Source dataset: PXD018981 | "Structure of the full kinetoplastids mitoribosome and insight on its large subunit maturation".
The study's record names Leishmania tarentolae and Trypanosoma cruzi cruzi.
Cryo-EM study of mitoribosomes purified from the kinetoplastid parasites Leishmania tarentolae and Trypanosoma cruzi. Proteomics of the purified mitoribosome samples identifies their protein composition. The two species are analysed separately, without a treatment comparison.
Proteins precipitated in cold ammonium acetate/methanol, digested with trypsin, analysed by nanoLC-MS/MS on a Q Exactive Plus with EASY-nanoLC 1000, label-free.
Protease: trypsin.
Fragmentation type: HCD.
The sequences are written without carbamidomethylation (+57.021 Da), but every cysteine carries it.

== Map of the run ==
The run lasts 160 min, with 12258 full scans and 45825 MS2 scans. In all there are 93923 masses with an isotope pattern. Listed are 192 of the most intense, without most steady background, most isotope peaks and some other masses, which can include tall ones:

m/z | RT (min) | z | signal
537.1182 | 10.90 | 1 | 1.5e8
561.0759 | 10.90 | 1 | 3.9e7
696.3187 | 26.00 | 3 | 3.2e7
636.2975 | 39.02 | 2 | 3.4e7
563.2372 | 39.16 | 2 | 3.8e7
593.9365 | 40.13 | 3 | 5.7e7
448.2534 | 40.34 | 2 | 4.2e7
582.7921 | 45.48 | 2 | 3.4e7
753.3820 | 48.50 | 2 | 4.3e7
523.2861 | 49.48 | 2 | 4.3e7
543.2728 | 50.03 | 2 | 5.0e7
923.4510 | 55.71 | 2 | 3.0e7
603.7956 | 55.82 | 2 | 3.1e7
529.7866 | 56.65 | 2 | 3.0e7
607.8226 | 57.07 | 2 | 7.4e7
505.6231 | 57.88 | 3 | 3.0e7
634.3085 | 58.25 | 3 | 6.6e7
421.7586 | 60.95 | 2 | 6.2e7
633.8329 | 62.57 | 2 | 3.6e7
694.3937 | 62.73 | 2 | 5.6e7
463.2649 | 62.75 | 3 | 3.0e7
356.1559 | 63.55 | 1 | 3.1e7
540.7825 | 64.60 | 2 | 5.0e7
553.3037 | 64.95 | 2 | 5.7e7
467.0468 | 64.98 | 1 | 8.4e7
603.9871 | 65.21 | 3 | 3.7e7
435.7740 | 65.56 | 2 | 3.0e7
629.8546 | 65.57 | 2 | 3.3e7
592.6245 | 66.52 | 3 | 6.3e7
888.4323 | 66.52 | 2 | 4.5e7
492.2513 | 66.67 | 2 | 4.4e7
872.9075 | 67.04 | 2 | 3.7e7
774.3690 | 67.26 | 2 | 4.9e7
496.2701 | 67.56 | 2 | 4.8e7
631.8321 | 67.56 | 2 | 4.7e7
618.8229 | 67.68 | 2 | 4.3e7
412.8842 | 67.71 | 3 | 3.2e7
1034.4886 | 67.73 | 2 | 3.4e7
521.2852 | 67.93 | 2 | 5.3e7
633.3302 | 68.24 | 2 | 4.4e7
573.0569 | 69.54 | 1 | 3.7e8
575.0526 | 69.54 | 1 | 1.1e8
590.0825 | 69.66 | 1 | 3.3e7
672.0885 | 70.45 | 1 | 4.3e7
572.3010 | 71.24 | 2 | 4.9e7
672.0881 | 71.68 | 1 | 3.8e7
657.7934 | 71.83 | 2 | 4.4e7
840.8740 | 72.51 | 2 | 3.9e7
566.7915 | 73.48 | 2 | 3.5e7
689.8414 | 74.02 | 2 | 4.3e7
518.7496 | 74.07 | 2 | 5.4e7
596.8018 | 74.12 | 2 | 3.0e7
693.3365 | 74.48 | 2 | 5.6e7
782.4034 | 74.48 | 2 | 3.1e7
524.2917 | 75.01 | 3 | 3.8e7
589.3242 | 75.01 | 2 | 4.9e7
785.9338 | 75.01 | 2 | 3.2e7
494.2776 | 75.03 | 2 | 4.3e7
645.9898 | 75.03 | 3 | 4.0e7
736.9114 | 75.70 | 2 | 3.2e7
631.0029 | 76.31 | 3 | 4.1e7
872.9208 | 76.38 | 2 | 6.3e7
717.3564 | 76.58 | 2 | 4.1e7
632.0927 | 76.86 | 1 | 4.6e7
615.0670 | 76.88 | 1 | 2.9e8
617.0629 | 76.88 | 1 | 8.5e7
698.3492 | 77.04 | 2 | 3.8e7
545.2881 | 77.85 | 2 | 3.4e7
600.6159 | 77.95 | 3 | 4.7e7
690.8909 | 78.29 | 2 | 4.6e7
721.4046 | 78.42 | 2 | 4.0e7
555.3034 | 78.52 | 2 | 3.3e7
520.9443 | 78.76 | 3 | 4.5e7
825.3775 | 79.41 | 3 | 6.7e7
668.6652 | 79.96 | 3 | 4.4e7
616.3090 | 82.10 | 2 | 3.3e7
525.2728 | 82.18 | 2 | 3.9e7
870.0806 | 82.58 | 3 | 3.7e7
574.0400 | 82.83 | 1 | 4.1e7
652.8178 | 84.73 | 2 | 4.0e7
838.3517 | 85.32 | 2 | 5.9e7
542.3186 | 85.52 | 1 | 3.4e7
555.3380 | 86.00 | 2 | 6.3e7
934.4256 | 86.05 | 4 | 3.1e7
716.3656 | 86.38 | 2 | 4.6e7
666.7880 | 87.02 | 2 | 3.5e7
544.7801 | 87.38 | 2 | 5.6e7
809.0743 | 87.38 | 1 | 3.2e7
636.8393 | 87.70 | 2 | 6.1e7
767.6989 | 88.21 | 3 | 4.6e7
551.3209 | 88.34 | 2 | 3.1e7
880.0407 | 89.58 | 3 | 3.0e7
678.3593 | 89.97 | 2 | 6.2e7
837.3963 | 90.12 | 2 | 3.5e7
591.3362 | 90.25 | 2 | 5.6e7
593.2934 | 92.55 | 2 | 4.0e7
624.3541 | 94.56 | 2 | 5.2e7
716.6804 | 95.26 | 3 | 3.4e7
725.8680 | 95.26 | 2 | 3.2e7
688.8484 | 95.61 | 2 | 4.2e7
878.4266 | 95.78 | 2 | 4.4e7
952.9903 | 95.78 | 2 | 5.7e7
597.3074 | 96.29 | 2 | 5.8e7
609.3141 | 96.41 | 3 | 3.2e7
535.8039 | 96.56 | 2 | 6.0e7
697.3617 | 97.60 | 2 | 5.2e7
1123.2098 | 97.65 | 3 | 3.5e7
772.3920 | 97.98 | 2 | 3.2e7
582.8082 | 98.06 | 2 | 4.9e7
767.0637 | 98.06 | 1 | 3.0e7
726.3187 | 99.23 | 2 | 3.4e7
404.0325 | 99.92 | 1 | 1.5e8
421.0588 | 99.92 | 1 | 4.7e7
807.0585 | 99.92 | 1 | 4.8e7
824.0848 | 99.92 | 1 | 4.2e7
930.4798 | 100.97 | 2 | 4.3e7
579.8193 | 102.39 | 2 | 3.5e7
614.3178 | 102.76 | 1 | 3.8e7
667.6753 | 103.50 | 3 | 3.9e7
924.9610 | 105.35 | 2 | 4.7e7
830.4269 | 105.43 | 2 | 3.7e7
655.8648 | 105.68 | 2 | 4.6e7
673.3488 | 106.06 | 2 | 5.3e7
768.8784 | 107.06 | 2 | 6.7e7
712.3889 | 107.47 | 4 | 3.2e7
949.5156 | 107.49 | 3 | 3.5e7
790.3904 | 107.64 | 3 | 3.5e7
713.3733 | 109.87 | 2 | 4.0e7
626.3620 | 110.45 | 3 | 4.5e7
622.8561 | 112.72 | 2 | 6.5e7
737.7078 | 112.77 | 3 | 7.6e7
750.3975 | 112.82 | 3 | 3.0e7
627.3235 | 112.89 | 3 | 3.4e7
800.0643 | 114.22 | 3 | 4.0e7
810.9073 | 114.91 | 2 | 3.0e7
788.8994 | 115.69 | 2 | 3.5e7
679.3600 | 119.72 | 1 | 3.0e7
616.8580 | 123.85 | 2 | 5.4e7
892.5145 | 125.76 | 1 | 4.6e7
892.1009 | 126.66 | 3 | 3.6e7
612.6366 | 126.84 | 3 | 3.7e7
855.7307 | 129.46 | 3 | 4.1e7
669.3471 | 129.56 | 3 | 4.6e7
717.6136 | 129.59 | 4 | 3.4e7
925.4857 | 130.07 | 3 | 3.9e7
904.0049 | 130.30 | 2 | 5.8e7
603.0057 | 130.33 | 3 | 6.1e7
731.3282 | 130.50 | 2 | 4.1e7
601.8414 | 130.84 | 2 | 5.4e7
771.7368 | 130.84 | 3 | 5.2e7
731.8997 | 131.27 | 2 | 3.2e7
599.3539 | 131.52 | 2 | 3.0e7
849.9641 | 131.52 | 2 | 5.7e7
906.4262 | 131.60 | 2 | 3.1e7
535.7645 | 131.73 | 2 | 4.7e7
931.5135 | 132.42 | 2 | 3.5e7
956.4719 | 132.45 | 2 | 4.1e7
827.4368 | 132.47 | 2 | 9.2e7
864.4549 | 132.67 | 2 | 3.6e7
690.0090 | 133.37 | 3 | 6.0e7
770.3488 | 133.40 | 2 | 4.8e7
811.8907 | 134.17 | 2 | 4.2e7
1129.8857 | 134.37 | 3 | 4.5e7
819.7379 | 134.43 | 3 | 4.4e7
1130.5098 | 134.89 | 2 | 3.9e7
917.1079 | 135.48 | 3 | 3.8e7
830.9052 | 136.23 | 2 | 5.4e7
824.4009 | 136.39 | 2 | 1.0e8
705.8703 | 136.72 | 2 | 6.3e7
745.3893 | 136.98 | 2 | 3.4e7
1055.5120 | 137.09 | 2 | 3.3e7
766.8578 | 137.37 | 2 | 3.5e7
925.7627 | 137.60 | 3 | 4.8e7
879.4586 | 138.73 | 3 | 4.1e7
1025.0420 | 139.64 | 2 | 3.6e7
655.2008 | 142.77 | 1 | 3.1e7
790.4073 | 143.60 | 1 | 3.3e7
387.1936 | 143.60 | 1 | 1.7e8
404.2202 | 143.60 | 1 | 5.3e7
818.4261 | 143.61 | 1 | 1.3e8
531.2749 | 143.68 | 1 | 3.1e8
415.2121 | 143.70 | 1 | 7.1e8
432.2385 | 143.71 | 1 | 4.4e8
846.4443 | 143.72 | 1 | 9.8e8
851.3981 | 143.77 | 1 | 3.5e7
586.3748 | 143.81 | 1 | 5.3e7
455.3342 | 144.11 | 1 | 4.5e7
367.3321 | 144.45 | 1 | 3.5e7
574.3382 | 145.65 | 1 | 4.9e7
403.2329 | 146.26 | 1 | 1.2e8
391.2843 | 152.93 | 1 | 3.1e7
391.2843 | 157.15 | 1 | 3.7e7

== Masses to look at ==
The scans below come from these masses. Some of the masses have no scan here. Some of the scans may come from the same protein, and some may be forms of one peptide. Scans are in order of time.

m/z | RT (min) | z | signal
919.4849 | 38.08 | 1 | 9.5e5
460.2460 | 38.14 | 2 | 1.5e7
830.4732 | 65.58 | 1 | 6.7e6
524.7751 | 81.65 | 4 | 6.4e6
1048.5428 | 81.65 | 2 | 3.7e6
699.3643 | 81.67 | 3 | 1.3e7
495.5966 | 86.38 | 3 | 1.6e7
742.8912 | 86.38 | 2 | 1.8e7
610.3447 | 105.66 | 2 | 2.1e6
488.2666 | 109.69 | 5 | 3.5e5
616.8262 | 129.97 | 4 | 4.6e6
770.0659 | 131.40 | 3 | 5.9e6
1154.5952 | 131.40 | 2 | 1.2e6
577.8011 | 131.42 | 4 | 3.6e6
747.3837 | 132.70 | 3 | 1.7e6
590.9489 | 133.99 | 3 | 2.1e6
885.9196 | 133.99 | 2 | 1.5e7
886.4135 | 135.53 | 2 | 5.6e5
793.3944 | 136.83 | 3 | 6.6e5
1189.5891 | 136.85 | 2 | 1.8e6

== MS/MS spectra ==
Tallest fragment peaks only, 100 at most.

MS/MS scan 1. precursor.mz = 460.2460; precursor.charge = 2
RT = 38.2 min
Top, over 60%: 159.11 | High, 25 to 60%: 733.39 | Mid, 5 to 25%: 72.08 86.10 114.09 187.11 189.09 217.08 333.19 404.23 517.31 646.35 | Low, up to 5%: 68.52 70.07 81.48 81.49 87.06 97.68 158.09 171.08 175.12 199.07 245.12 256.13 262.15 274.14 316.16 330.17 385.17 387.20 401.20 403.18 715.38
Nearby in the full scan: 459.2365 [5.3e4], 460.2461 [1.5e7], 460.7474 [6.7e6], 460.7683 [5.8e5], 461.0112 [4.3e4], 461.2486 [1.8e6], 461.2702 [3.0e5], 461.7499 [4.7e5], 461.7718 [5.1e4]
Potential peptides:
1. SVSEIAASR - almost certain, 99%
From: Uncharacterized protein (LtaPh_3618400, A0A640KW77)
Explained peaks:
72.08,imm(V)
86.10,imm(L/I)
158.09,y1-NH3
159.11,a2
175.12,y1
187.11,b2
189.09,SE-CO internal
199.07,SE-H2O internal
217.08,SE internal
245.12,y2-NH3
256.13,b3-H2O
262.15,y2
274.14,b3
316.16,y3-NH3
330.17,SEI internal
333.19,y3
385.17,b4-H2O
387.20,y4-NH3
401.20,SEIA internal
403.18,b4
404.23,y4
517.31,y5
646.35,y6
715.38,y7-H2O
733.39,y7

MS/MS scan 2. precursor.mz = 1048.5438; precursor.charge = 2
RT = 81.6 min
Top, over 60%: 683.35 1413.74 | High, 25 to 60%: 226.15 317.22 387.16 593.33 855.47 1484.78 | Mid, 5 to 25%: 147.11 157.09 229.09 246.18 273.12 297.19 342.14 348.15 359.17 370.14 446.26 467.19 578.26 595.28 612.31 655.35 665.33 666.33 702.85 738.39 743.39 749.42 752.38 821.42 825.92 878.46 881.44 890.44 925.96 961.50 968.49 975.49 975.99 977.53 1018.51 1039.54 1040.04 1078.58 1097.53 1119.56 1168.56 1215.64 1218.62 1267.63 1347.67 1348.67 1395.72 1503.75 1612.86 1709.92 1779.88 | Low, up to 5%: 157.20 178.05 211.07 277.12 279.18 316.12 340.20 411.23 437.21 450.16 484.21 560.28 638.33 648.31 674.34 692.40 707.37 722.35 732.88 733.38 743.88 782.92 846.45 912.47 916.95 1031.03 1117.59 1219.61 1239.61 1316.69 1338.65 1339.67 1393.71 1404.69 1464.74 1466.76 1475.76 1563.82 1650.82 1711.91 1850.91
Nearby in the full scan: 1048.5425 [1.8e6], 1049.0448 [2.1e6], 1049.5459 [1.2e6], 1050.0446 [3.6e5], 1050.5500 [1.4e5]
Potential peptides:
1. ASNNPKAPTHTVEGVFEAVK - almost certain, 99%
From: Uncharacterized protein (LtaPh_3618400, A0A640KW77)
Explained peaks:
147.11,y1
226.15,PK internal
229.09,NN internal
246.18,y2
273.12,b3
277.12,FE internal
297.19,PKA internal
316.12,SNN internal
317.22,y3
340.20,NPK internal
348.15,FEA internal
359.17,a4
370.14,b4-NH3
387.16,b4
411.23,NPKA internal
437.21,PTHT internal
446.26,y4
467.19,b5-NH3
484.21,b5
560.28,b11(2+)
593.33,y5
595.28,b6-NH3
612.31,b6
655.35,a7
665.33,b7-H2O
666.33,b7-NH3
674.34,b13(2+)
683.35,b7
692.40,y6
702.85,b14(2+)
707.37,y13(2+)
749.42,y7
752.38,b15(2+)
825.92,b16(2+)
846.45,y16-H2O(2+)
855.47,y16(2+)
878.46,y8
881.44,b9
890.44,b17(2+)
916.95,b18-H2O(2+)
925.96,b18(2+)
975.49,b19(2+)
975.99,b19(2+) M+1
977.53,y9
1018.51,b10
1039.54,prec-H2O(2+)
1040.04,prec-NH3(2+)
1078.58,y10
1119.56,b11
1215.64,y11
1218.62,b12
1316.69,y12
1347.67,b13
1348.67,b13 M+1
1395.72,y13-H2O
1404.69,b14
1413.74,y13
1466.76,y14-H2O
1475.76,a15
1484.78,y14
1503.75,b15
1612.86,y15
1650.82,b16
1709.92,y16
1779.88,b17
1850.91,b18

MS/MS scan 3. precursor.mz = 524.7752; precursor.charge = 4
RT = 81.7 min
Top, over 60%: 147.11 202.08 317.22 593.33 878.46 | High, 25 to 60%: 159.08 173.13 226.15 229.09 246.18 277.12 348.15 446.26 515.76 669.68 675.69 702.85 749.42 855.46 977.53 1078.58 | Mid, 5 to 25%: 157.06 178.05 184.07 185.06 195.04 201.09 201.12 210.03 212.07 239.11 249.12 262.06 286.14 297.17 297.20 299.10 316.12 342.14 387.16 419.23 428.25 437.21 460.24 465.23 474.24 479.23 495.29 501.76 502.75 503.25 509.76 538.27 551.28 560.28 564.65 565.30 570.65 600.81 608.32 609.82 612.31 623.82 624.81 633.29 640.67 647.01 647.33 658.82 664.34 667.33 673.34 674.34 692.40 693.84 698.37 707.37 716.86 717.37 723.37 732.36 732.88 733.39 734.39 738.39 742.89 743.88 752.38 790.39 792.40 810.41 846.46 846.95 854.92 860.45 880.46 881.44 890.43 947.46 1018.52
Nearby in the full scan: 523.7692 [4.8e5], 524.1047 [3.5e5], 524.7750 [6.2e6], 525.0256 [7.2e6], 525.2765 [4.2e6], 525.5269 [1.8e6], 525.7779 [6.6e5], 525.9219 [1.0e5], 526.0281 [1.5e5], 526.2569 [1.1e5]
Same neutral mass as scan 2, at another charge and at about the same time. Recurring here: scan 2's y5, y6, y7, y8, y9, y10, y13(2+) and y16(2+).
Potential peptides:
1. ASNNPKAPTHTVEGVFEAVK - almost certain, 99%
From: Uncharacterized protein (LtaPh_3618400, A0A640KW77)
Explained peaks:
147.11,y1
159.08,b2
173.13,TV-CO internal
184.07,SN-H2O internal
201.09,EA internal
201.12,TV internal
202.08,SN internal
226.15,PK internal
229.09,NN internal
239.11,TH internal
246.18,y2
249.12,FE-CO internal
277.12,FE internal
286.14,VEG internal
297.17,y5(2+)
316.12,SNN internal
317.22,y3
348.15,FEA internal
387.16,b4
428.25,y4-H2O
437.21,PTHT internal
446.26,y4
495.29,PKAPT internal
509.76,b10(2+)
551.28,b11-H2O(2+)
560.28,b11(2+)
570.65,y16(3+)
593.33,y5
600.81,b12-H2O(2+)
608.32,y11(2+)
609.82,b12(2+)
612.31,b6
674.34,b13(2+)
675.69,y19(3+)
692.40,y6
693.84,b14-H2O(2+)
698.37,y13-H2O(2+)
702.85,b14(2+)
707.37,y13(2+)
734.39,y14-NH3(2+)
742.89,y14(2+)
749.42,y7
752.38,b15(2+)
846.46,y16-H2O(2+)
846.95,y16-NH3(2+)
855.46,y16(2+)
860.45,y8-H2O
878.46,y8
881.44,b9
890.43,b17(2+)
977.53,y9
1078.58,y10

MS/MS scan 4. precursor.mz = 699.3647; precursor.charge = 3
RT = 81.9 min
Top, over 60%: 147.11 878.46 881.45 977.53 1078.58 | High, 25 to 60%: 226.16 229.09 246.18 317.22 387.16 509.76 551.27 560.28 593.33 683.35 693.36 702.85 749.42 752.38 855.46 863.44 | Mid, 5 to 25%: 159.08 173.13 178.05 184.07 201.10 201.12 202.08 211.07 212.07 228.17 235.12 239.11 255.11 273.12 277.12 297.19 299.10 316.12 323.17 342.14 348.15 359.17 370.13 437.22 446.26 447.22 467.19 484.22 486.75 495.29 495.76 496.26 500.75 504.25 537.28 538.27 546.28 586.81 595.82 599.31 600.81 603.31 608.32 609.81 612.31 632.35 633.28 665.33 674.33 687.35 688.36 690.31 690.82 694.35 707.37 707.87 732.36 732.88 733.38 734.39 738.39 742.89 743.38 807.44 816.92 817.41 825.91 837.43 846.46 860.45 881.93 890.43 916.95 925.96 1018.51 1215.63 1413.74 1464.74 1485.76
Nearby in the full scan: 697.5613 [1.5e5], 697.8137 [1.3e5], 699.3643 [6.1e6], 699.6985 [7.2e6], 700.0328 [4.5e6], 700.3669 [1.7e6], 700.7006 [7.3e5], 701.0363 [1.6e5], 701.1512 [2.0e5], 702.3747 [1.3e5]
Same neutral mass as scan 3, in a different charge state and at about the same time. Recurring here: that scan's y7, y8, y9, y10, y11(2+), y13(2+), y14(2+) and y16(2+).
Potential peptides:
1. ASNNPKAPTHTVEGVFEAVK - almost certain, 99%
From: Uncharacterized protein (LtaPh_3618400, A0A640KW77)
Explained peaks:
147.11,y1
159.08,b2
173.13,TV-CO internal
184.07,SN-H2O internal
201.10,NN-CO internal
201.12,TV internal
202.08,SN internal
226.16,PK internal
228.17,y2-H2O
229.09,NN internal
239.11,TH internal
246.18,y2
255.11,b3-H2O
273.12,b3
277.12,FE internal
297.19,PKA internal
316.12,SNN internal
317.22,y3
348.15,FEA internal
359.17,a4
370.13,b4-NH3
387.16,b4
437.22,PTHT internal
446.26,y4
447.22,VFEA internal
467.19,b5-NH3
484.22,b5
495.29,PKAPT internal
500.75,b10-H2O(2+)
509.76,b10(2+)
551.27,b11-H2O(2+)
560.28,b11(2+)
593.33,y5
599.31,y11-H2O(2+)
600.81,b12-H2O(2+)
608.32,y11(2+)
609.81,b12(2+)
612.31,b6
632.35,PKAPTH internal
665.33,b7-H2O
674.33,b13(2+)
683.35,b7
693.36,prec-H2O(3+)
702.85,b14(2+)
707.37,y13(2+)
707.87,y13(2+) M+1
742.89,y14(2+)
743.38,b15-H2O(2+)
749.42,y7
752.38,b15(2+)
816.92,b16-H2O(2+)
817.41,b16-NH3(2+)
825.91,b16(2+)
846.46,y16-H2O(2+)
855.46,y16(2+)
860.45,y8-H2O
863.44,b9-H2O
878.46,y8
881.45,b9
881.93,b17-NH3(2+)
890.43,b17(2+)
916.95,b18-H2O(2+)
925.96,b18(2+)
977.53,y9
1018.51,b10
1078.58,y10
1215.63,y11
1413.74,y13

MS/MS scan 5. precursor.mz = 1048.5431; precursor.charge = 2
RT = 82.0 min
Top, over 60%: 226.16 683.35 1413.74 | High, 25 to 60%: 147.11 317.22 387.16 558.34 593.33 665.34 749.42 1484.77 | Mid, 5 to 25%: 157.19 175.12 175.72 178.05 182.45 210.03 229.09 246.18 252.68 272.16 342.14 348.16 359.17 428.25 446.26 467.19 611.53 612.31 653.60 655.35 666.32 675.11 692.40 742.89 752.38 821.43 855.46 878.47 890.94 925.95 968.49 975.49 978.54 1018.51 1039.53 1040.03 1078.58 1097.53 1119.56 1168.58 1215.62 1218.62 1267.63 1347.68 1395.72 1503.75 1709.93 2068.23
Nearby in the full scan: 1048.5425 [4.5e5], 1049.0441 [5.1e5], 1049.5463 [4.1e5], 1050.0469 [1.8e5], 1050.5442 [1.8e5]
The same neutral mass as scan 3, in a different charge state and at about the same time. Recurring here: scan 3's y4, y5, y6, y7, y8, y10, y14(2+) and y16(2+).
Potential peptides:
1. ASNNPKAPTHTVEGVFEAVK - almost certain, 99%
From: Uncharacterized protein (LtaPh_3618400, A0A640KW77)
Explained peaks:
147.11,y1
226.16,PK internal
229.09,NN internal
246.18,y2
317.22,y3
348.16,FEA internal
359.17,a4
387.16,b4
428.25,y4-H2O
446.26,y4
467.19,b5-NH3
593.33,y5
612.31,b6
655.35,a7
665.34,b7-H2O
666.32,b7-NH3
683.35,b7
692.40,y6
742.89,y14(2+)
749.42,y7
752.38,b15(2+)
855.46,y16(2+)
878.47,y8
925.95,b18(2+)
975.49,b19(2+)
1018.51,b10
1039.53,prec-H2O(2+)
1040.03,prec-NH3(2+)
1078.58,y10
1119.56,b11
1215.62,y11
1218.62,b12
1347.68,b13
1395.72,y13-H2O
1413.74,y13
1484.77,y14
1503.75,b15
1709.93,y16

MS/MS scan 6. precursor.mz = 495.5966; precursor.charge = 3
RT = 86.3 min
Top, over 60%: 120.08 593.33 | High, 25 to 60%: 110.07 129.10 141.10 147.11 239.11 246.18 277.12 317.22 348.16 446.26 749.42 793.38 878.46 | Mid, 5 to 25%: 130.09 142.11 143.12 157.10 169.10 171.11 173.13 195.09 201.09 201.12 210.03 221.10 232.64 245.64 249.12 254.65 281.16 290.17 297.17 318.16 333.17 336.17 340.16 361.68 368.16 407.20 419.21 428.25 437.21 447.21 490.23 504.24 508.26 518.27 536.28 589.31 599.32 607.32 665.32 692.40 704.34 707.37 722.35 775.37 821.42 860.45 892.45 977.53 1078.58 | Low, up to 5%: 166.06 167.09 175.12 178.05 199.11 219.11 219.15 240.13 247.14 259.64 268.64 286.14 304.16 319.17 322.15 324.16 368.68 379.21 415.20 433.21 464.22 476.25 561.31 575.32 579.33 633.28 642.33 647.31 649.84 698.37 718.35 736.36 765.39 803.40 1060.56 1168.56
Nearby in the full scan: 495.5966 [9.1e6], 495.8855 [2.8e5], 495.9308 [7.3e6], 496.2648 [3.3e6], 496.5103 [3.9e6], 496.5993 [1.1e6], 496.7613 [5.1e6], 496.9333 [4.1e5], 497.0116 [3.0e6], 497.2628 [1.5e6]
Relative to scan 5, this peptide measures about 611.30 Da lighter. Shared peaks include scan 5's y2, y3, y4, y5, y6, y7, y8 and y10. Moved by the same mass: scan 5's b10 to 407.20 (b4 here), b11 to 508.26 (b5 here), b12 to 607.32 (b6 here), b13 to 736.36 (b7 here), b15 to 892.45 (b9 here).
Potential peptides:
1. APTHTVEGVFEAVK - almost certain, 99%
From: Uncharacterized protein (LtaPh_3618400, A0A640KW77)
Explained peaks:
110.07,imm(H)
120.08,imm(F)
129.10,y1-H2O
130.09,y1-NH3
141.10,a2
143.12,AV-CO internal
147.11,y1
157.10,GV internal
169.10,b2
171.11,AV internal
173.13,TV-CO internal
199.11,PT internal
201.09,EA internal
201.12,TV internal
219.15,VF-CO internal
221.10,TH-H2O internal
239.11,TH internal
246.18,y2
247.14,VF internal
249.12,FE-CO internal
277.12,FE internal
286.14,VEG internal
297.17,y5(2+)
304.16,b6(2+)
317.22,y3
318.16,PTH-H2O internal
322.15,THT-H2O internal
336.17,PTH internal
340.16,THT internal
348.16,FEA internal
368.68,b7(2+)
379.21,a4
407.20,b4
428.25,y4-H2O
433.21,EGVF internal
437.21,PTHT internal
446.26,y4
508.26,b5
536.28,PTHTV internal
575.32,y5-H2O
579.33,a6
589.31,b6-H2O
593.33,y5
599.32,y11-H2O(2+)
607.32,b6
649.84,y12-H2O(2+)
665.32,PTHTVE internal
692.40,y6
698.37,y13-H2O(2+)
707.37,y13(2+)
718.35,b7-H2O
736.36,b7
749.42,y7
765.39,a8
775.37,b8-H2O
793.38,b8
860.45,y8-H2O
878.46,y8
892.45,b9
977.53,y9
1078.58,y10
1168.56,b11

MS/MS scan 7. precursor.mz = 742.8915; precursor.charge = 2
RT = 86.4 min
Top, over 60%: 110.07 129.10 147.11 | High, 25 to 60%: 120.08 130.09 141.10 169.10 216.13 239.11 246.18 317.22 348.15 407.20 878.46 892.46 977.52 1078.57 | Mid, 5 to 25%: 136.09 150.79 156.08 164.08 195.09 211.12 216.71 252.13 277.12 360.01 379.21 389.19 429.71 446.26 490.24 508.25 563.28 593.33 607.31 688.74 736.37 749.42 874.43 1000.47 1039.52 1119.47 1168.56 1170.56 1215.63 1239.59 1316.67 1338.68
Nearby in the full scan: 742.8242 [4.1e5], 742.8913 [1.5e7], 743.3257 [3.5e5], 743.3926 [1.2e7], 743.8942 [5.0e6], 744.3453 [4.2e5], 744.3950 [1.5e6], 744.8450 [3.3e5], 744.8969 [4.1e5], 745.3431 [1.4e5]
Same neutral mass as scan 6, in a different charge state and at about the same time. The peaks in common include that scan's y2, y3, y4, y5, y7, y8, y9 and y10.
Potential peptides:
1. APTHTVEGVFEAVK - almost certain, 99%
From: Uncharacterized protein (LtaPh_3618400, A0A640KW77)
Explained peaks:
110.07,imm(H)
120.08,imm(F)
129.10,y1-H2O
130.09,y1-NH3
141.10,a2
147.11,y1
169.10,b2
211.12,TH-CO internal
239.11,TH internal
246.18,y2
252.13,b3-H2O
277.12,FE internal
317.22,y3
348.15,FEA internal
379.21,a4
389.19,b4-H2O
407.20,b4
446.26,y4
490.24,b5-H2O
508.25,b5
593.33,y5
607.31,b6
749.42,y7
874.43,b9-H2O
878.46,y8
892.46,b9
977.52,y9
1039.52,b10
1078.57,y10
1168.56,b11
1215.63,y11
1239.59,b12
1316.67,y12
1338.68,b13

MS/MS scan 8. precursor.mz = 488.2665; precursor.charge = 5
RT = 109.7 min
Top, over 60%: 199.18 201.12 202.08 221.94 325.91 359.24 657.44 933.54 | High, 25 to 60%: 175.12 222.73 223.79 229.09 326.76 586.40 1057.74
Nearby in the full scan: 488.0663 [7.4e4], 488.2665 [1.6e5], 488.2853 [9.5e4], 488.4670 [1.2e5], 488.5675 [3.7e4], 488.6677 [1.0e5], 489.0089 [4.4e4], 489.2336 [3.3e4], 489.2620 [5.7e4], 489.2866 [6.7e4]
Potential peptides:
1. ASNNPKAPTHTVEGVFEAVKALR at M+1 - about even, 60%
From: Uncharacterized protein (LtaPh_3618400, A0A640KW77), if the peptide is right
Explained peaks:
175.12,y1
359.24,y3
586.40,y5
657.44,y6
933.54,y8

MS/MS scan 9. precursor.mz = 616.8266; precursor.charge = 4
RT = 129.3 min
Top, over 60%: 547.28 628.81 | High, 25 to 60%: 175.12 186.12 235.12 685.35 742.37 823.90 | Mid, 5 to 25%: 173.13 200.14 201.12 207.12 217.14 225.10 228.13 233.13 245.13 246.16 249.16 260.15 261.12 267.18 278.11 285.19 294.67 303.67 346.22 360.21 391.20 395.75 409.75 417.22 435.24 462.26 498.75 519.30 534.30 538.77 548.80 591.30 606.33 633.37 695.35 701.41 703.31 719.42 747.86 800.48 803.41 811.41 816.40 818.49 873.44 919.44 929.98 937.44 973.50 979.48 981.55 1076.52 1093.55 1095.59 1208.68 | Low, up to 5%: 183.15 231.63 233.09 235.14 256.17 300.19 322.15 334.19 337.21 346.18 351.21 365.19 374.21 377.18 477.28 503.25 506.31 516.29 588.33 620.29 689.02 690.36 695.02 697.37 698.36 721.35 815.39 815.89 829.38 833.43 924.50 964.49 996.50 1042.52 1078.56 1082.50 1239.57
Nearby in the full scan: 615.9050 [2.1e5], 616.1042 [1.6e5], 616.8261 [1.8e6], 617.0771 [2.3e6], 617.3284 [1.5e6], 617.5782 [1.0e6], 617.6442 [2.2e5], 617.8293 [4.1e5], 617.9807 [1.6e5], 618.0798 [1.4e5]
Potential peptides:
1. GKVPHSLVYNIYPYLEEMRR - almost certain, 99%
From: Uncharacterized protein (LtaPh_3618400, A0A640KW77)
Explained peaks:
173.13,SL-CO internal
175.12,y1
186.12,b2
200.14,NI-CO internal
201.12,SL internal
207.12,PH-CO internal
225.10,HS internal
228.13,NI internal
231.63,y3(2+)
233.13,YP-CO internal
235.12,PH internal
260.15,b5(2+)
261.12,YP internal
267.18,b3-H2O
278.11,YN internal
285.19,b3
294.67,b6-H2O(2+)
300.19,SLV internal
303.67,b6(2+)
322.15,PHS internal
334.19,VPH internal
351.21,b7-H2O(2+)
360.21,b7(2+)
365.19,y8(3+)
374.21,IYP internal
377.18,VYN internal
391.20,YNI internal
409.75,b8(2+)
417.22,y6(2+)
435.24,PHSL internal
462.26,y3
498.75,y7(2+)
503.25,PYLE internal
519.30,b5
534.30,PHSLV internal
538.77,y8-NH3(2+)
547.28,y8(2+)
588.33,b6-H2O
591.30,y4
606.33,b6
620.29,y9-NH3(2+)
628.81,y9(2+)
685.35,y10(2+)
695.02,y16(3+)
695.35,y16(3+) M+1
697.37,PHSLVY internal
701.41,b7-H2O
703.31,y5-NH3
719.42,b7
742.37,y11(2+)
800.48,b8-H2O
815.39,y12-NH3(2+)
815.89,y12-NH3(2+) M+1
816.40,y6-NH3
818.49,b8
823.90,y12(2+)
833.43,y6
873.44,y13(2+)
929.98,y14(2+)
964.49,y15-H2O(2+)
973.50,y15(2+)
981.55,b9
1076.52,y8-NH3
1093.55,y8
1095.59,b10
1208.68,b11
1239.57,y9-NH3

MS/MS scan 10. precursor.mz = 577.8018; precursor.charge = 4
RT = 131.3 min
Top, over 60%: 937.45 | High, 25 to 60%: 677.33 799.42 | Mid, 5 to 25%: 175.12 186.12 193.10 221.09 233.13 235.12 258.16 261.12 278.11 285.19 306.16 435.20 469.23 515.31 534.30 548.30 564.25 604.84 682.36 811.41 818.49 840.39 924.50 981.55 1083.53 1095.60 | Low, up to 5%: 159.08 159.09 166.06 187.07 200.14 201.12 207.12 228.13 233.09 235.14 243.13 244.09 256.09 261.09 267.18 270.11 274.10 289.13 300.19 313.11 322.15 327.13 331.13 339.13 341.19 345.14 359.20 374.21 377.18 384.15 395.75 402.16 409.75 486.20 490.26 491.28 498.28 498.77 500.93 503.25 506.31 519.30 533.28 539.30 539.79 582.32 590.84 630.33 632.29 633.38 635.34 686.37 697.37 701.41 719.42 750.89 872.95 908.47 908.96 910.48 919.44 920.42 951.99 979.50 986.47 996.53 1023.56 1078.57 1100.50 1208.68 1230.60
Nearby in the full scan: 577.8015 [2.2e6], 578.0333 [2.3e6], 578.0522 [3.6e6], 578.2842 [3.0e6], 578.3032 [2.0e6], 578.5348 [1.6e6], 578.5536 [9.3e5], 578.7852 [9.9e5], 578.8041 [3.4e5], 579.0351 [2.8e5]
Compared with scan 9, the neutral mass is about 156.10 Da lighter. Recurring here: scan 9's b5, b7, b8, b8(2+), b9, b10, b11 and y1. Shifted by that mass, divided by the ion's charge: that scan's y3 to 306.16 (y2 here), y6 to 677.33 (y5 here), y8 to 937.45 (y7 here), y8(2+) to 469.23 (y7(2+) here).
Potential peptides:
1. GKVPHSLVYNIYPYLEEMR - almost certain, 99%
From: Uncharacterized protein (LtaPh_3618400, A0A640KW77)
Explained peaks:
175.12,y1
186.12,b2
200.14,NI-CO internal
201.12,SL internal
207.12,PH-CO internal
228.13,NI internal
233.13,YP-CO internal
235.12,PH internal
243.13,LE internal
261.12,YP internal
267.18,b3-H2O
278.11,YN internal
285.19,b3
289.13,y2-NH3
300.19,SLV internal
306.16,y2
322.15,PHS internal
374.21,IYP internal
377.18,VYN internal
409.75,b8(2+)
469.23,y7(2+)
490.26,LVYN internal
491.28,b9(2+)
503.25,PYLE internal
519.30,b5
534.30,PHSLV internal
539.30,b10-H2O(2+)
539.79,b10-NH3(2+)
548.30,b10(2+)
564.25,y4
582.32,b15(3+)
604.84,b11(2+)
677.33,y5
686.37,b12(2+)
697.37,PHSLVY internal
701.41,b7-H2O
719.42,b7
818.49,b8
840.39,y6
919.44,y7-H2O
920.42,y7-NH3
937.45,y7
981.55,b9
1078.57,b10-NH3
1095.60,b10
1100.50,y8
1208.68,b11

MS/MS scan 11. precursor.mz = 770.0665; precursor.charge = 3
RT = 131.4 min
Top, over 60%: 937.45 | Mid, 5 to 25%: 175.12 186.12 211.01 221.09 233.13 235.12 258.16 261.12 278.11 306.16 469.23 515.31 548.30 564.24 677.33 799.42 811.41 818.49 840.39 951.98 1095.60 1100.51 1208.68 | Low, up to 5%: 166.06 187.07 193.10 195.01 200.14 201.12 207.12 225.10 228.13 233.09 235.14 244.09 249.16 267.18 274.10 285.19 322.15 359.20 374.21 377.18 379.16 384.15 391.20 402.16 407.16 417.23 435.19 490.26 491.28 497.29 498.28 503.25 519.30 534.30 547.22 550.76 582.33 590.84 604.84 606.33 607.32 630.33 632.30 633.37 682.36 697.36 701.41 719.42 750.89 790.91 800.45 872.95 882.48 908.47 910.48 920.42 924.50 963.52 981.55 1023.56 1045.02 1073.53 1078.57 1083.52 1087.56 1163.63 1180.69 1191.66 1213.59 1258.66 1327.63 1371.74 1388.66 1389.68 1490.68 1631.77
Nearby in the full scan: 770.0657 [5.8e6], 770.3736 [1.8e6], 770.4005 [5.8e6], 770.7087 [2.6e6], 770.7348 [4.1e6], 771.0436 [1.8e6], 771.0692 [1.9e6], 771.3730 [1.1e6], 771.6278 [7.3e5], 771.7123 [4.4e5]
The same neutral mass as scan 10, at another charge and at about the same time. Recurring here: that scan's y1, y2, y4, y5, y6, y7, y7(2+) and y8.
Potential peptides:
1. GKVPHSLVYNIYPYLEEMR - almost certain, 99%
From: Uncharacterized protein (LtaPh_3618400, A0A640KW77)
Explained peaks:
175.12,y1
186.12,b2
200.14,NI-CO internal
201.12,SL internal
207.12,PH-CO internal
225.10,HS internal
228.13,NI internal
233.13,YP-CO internal
235.12,PH internal
261.12,YP internal
267.18,b3-H2O
278.11,YN internal
285.19,b3
306.16,y2
322.15,PHS internal
374.21,IYP internal
377.18,VYN internal
391.20,YNI internal
469.23,y7(2+)
491.28,b9(2+)
503.25,PYLE internal
519.30,b5
534.30,PHSLV internal
547.22,y4-NH3
548.30,b10(2+)
550.76,y8(2+)
564.24,y4
604.84,b11(2+)
606.33,b6
632.30,PYLEE internal
677.33,y5
697.36,PHSLVY internal
701.41,b7-H2O
719.42,b7
818.49,b8
840.39,y6
920.42,y7-NH3
937.45,y7
981.55,b9
1078.57,b10-NH3
1095.60,b10
1100.51,y8
1180.69,a11
1191.66,b11-NH3
1208.68,b11
1213.59,y9
1327.63,y10
1371.74,b12

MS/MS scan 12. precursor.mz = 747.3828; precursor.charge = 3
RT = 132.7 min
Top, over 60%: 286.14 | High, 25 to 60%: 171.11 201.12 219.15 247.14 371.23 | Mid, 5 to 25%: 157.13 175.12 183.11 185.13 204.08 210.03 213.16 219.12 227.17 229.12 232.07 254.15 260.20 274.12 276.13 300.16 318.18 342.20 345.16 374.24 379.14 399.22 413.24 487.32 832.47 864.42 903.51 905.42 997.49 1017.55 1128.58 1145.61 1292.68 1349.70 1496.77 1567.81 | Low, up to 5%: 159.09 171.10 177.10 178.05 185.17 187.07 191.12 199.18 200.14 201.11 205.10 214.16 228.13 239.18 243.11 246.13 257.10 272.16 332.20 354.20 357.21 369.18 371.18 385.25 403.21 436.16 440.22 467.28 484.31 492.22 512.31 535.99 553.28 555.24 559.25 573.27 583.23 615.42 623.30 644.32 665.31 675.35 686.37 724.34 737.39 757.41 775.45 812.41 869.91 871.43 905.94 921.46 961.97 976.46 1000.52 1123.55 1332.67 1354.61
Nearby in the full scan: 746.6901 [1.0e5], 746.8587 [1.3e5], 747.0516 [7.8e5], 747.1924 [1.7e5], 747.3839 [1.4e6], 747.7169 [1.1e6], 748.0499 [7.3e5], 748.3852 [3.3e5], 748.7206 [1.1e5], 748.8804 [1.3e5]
Potential peptides:
1. VADILCAFGFQNAGCKINLK at M+1 - almost certain, 99%
From: Uncharacterized protein (LtaPh_3618400, A0A640KW77)
Explained peaks:
171.11,b2
243.11,NAG internal
260.20,y2
276.13,AFG internal
286.14,b3
300.16,ADI internal
342.20,DIL internal
345.16,LCA internal
357.21,y3-NH3
371.23,a4
374.24,y3
379.14,CAF internal
399.22,b4
413.24,ADIL internal
436.16,CAFG internal
484.31,a5
487.32,y4
512.31,b5
615.42,y5
675.35,y12(2+)
775.45,y6
832.47,y7
864.42,y15(2+)
903.51,y8
1000.52,y9-NH3
1017.55,y9
1128.58,y10-NH3
1145.61,y10
1292.68,y11
1332.67,y12-NH3
1349.70,y12
1496.77,y13
1567.81,y14

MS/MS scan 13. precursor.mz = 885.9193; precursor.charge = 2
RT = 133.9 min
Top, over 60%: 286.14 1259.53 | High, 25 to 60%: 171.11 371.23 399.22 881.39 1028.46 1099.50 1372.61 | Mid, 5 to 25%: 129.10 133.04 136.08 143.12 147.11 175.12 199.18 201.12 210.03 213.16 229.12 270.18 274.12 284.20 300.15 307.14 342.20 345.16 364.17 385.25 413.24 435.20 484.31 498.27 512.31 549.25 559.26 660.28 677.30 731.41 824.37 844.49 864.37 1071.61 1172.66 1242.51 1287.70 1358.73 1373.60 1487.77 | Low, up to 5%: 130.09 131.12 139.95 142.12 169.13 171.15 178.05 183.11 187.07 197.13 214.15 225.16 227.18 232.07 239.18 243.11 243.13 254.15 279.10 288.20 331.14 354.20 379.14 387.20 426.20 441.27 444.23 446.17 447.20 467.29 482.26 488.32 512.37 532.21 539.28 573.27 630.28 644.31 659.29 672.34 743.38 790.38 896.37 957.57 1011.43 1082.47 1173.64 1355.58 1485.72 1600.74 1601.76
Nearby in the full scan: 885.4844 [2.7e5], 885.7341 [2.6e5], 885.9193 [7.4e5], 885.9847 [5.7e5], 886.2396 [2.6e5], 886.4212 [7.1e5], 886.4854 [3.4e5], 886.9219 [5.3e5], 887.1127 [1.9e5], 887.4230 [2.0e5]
Potential peptides:
1. VADILCAFGFQNAGCK - almost certain, 99%
From: Uncharacterized protein (LtaPh_3618400, A0A640KW77)
Explained peaks:
129.10,y1-H2O
130.09,y1-NH3
133.04,imm(C(cam))
143.12,a2
147.11,y1
171.11,b2
187.07,AD internal
199.18,IL-CO internal
201.12,DI-CO internal
227.18,IL internal
229.12,DI internal
232.07,CA internal
243.11,QN internal
274.12,LC internal
286.14,b3
300.15,ADI internal
307.14,y2
342.20,DIL internal
345.16,LCA internal
364.17,y3
371.23,a4
379.14,CAF internal
387.20,ILC internal
399.22,b4
435.20,y4
447.20,GFQN internal
484.31,a5
512.31,b5
532.21,y5-NH3
549.25,y5
660.28,y6-NH3
672.34,b6
677.30,y6
743.38,b7
824.37,y7
864.37,y8-NH3
881.39,y8
1011.43,y9-NH3
1028.46,y9
1082.47,y10-NH3
1099.50,y10
1242.51,y11-NH3
1259.53,y11
1355.58,y12-NH3
1372.61,y12
Another precursor seems to contribute: LGIEADTNLLQDTVLR, charge 2, m/z 885.98; its peaks: y1 175.12, b3 284.20, y2 288.20, b4 413.24, y4 488.32, y6 731.41, y7 844.49, y8 957.57, y9 1071.61, y10 1172.66, y12 1358.73, y13 1487.77

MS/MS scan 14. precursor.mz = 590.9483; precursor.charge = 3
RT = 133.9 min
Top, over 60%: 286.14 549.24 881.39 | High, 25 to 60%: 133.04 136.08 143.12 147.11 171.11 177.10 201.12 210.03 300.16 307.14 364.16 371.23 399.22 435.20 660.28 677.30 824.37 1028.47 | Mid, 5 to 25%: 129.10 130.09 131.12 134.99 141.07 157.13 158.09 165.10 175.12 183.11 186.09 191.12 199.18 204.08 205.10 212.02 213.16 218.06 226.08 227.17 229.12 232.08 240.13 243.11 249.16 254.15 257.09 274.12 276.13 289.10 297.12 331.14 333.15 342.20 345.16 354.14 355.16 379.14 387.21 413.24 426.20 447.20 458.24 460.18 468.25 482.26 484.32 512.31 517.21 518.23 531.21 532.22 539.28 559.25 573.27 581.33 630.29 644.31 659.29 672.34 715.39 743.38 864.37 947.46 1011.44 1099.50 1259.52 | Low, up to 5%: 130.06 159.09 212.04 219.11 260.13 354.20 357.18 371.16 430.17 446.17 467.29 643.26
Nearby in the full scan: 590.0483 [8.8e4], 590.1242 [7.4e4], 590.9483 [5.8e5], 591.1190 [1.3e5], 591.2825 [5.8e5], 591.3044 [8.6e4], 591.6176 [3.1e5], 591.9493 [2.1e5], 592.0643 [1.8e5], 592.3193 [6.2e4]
The same neutral mass as scan 13, at another charge and at about the same time. Recurring here: that scan's y4, y5, y6, y7, y8, y9, y10 and y11.
Potential peptides:
1. VADILCAFGFQNAGCK - almost certain, 99%
From: Uncharacterized protein (LtaPh_3618400, A0A640KW77)
Explained peaks:
129.10,y1-H2O
130.09,y1-NH3
133.04,imm(C(cam))
143.12,a2
147.11,y1
158.09,NA-CO internal
171.11,b2
177.10,FG-CO internal
186.09,NA internal
191.12,AF-CO internal
199.18,IL-CO internal
201.12,DI-CO internal
204.08,CA-CO internal
205.10,FG internal
218.06,GC internal
219.11,AF internal
227.17,IL internal
229.12,DI internal
232.08,CA internal
243.11,QN internal
274.12,LC internal
276.13,FQ internal
286.14,b3
289.10,AGC internal
300.16,ADI internal
307.14,y2
333.15,GFQ internal
342.20,DIL internal
345.16,LCA internal
364.16,y3
371.23,a4
379.14,CAF internal
387.21,ILC internal
399.22,b4
413.24,ADIL internal
435.20,y4
447.20,GFQN internal
484.32,a5
512.31,b5
532.22,y5-NH3
549.24,y5
660.28,y6-NH3
672.34,b6
677.30,y6
743.38,b7
824.37,y7
864.37,y8-NH3
881.39,y8
947.46,b9
1011.44,y9-NH3
1028.47,y9
1099.50,y10
1259.52,y11

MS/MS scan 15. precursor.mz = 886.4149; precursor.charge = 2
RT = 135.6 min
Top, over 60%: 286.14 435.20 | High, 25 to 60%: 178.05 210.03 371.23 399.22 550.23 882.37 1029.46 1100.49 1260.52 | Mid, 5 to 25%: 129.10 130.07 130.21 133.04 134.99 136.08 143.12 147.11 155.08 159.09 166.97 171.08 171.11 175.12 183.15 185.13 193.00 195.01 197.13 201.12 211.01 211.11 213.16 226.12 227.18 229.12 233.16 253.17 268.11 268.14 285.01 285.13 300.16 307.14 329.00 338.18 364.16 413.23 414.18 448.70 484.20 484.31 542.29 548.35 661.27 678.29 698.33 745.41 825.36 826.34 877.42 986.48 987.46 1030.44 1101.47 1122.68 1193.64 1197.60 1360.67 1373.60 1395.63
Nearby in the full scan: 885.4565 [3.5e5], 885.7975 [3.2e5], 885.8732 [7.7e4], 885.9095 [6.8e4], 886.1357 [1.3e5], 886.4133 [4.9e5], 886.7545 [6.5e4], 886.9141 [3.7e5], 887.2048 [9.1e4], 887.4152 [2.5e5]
Against scan 13, the neutral mass is about 0.99 Da heavier. Recurring here: scan 13's b2, b3, b4, y1, y2, y3 and y4. Shifted by that mass: that scan's y5 to 550.23, y6 to 678.29, y7 to 825.36, y8 to 882.37, y9 to 1029.46.
Potential peptides:
1. VADILCAFGFQN(deam)AGCK - almost certain, 99%
From: Uncharacterized protein (LtaPh_3618400, A0A640KW77)
Explained peaks:
129.10,y1-H2O
133.04,imm(C(cam))
143.12,a2
147.11,y1
171.11,b2
201.12,DI-CO internal
227.18,IL internal
229.12,DI internal
286.14,b3
300.16,ADI internal
307.14,y2
364.16,y3
371.23,a4
399.22,b4
435.20,y4
550.23,y5
661.27,y6-NH3
678.29,y6
825.36,y7
877.42,prec-H2O(2+)
882.37,y8
1029.46,y9
1100.49,y10
1260.52,y11
1373.60,y12

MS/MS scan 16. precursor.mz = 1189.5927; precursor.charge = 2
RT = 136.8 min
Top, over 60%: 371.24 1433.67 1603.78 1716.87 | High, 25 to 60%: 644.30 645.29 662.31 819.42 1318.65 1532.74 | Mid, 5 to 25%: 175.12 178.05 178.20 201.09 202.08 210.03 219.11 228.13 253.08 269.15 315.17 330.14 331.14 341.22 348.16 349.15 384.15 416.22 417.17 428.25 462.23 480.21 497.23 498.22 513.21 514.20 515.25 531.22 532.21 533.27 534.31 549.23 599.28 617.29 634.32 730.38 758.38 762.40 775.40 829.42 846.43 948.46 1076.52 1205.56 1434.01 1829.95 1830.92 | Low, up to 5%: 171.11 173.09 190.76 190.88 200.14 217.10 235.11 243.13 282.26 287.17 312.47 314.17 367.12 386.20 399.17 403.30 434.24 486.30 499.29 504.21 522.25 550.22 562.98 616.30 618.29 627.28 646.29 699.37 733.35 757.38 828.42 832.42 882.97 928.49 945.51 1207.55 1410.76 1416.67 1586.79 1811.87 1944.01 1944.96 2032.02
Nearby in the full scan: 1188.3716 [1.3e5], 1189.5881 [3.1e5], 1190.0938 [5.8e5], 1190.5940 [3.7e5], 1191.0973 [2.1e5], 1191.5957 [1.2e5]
Potential peptides:
1. EAFSNIIAVDLEQEGPMYPVR - almost certain, 99%
From: Uncharacterized protein (LtaPh_3618400, A0A640KW77)
Explained peaks:
171.11,AV internal
173.09,a2
175.12,y1
200.14,NI-CO internal
201.09,b2
202.08,SN internal
217.10,FS-H2O internal
219.11,AF internal
228.13,NI internal
235.11,FS internal
243.13,LE internal
315.17,SNI internal
330.14,b3-H2O
331.14,FSN-H2O internal
341.22,NII internal
348.16,b3
349.15,FSN internal
371.24,y3
417.17,b4-H2O
428.25,SNII internal
462.23,FSNI internal
531.22,b5-H2O
532.21,b5-NH3
534.31,y4
549.23,b5
634.32,a6
644.30,b6-H2O
645.29,b6-NH3
662.31,b6
757.38,b7-H2O
758.38,b7-NH3
762.40,y6
775.40,b7
819.42,y7
828.42,b8-H2O
829.42,b8-NH3
846.43,b8
928.49,b9-NH3
945.51,b9
948.46,y8
1076.52,y9
1205.56,y10
1318.65,y11
1433.67,y12
1532.74,y13
1603.78,y14
1716.87,y15
1829.95,y16
1944.01,y17

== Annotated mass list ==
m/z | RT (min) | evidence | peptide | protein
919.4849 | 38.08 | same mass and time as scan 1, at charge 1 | SVSEIAASR | Uncharacterized protein (A0A640KW77)
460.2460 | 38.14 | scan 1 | SVSEIAASR | Uncharacterized protein (A0A640KW77)
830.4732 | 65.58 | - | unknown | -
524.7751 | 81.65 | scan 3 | ASNNPKAPTHTVEGVFEAVK | Uncharacterized protein (A0A640KW77)
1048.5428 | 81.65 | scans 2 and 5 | ASNNPKAPTHTVEGVFEAVK | Uncharacterized protein (A0A640KW77)
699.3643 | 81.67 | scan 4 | ASNNPKAPTHTVEGVFEAVK | Uncharacterized protein (A0A640KW77)
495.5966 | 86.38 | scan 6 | APTHTVEGVFEAVK | Uncharacterized protein (A0A640KW77)
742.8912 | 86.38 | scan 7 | APTHTVEGVFEAVK | Uncharacterized protein (A0A640KW77)
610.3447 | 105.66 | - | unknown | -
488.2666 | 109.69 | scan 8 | ASNNPKAPTHTVEGVFEAVKALR at M+1 (uncertain) | Uncharacterized protein (A0A640KW77), if the peptide is right
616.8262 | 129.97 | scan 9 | GKVPHSLVYNIYPYLEEMRR | Uncharacterized protein (A0A640KW77)
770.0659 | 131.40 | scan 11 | GKVPHSLVYNIYPYLEEMR | Uncharacterized protein (A0A640KW77)
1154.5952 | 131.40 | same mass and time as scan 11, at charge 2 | GKVPHSLVYNIYPYLEEMR | Uncharacterized protein (A0A640KW77)
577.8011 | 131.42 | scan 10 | GKVPHSLVYNIYPYLEEMR | Uncharacterized protein (A0A640KW77)
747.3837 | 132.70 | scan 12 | VADILCAFGFQNAGCKINLK at M+1 | Uncharacterized protein (A0A640KW77)
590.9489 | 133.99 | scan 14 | VADILCAFGFQNAGCK | Uncharacterized protein (A0A640KW77)
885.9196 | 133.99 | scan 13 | VADILCAFGFQNAGCK | Uncharacterized protein (A0A640KW77)
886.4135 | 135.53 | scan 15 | VADILCAFGFQN(deam)AGCK | Uncharacterized protein (A0A640KW77)
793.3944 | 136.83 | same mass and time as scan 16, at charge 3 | EAFSNIIAVDLEQEGPMYPVR | Uncharacterized protein (A0A640KW77)
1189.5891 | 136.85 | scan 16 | EAFSNIIAVDLEQEGPMYPVR | Uncharacterized protein (A0A640KW77)

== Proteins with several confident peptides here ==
- Scans 1, 2, 3, 4, 5, 6, 7, 9, 10, 11, 12, 13, 14, 15 and 16: 8 peptides of Uncharacterized protein (LtaPh_3618400, A0A640KW77). These scans cover residues 196-216, 238-277 and 281-309 of its 431 residues. Scan 8 may belong here too.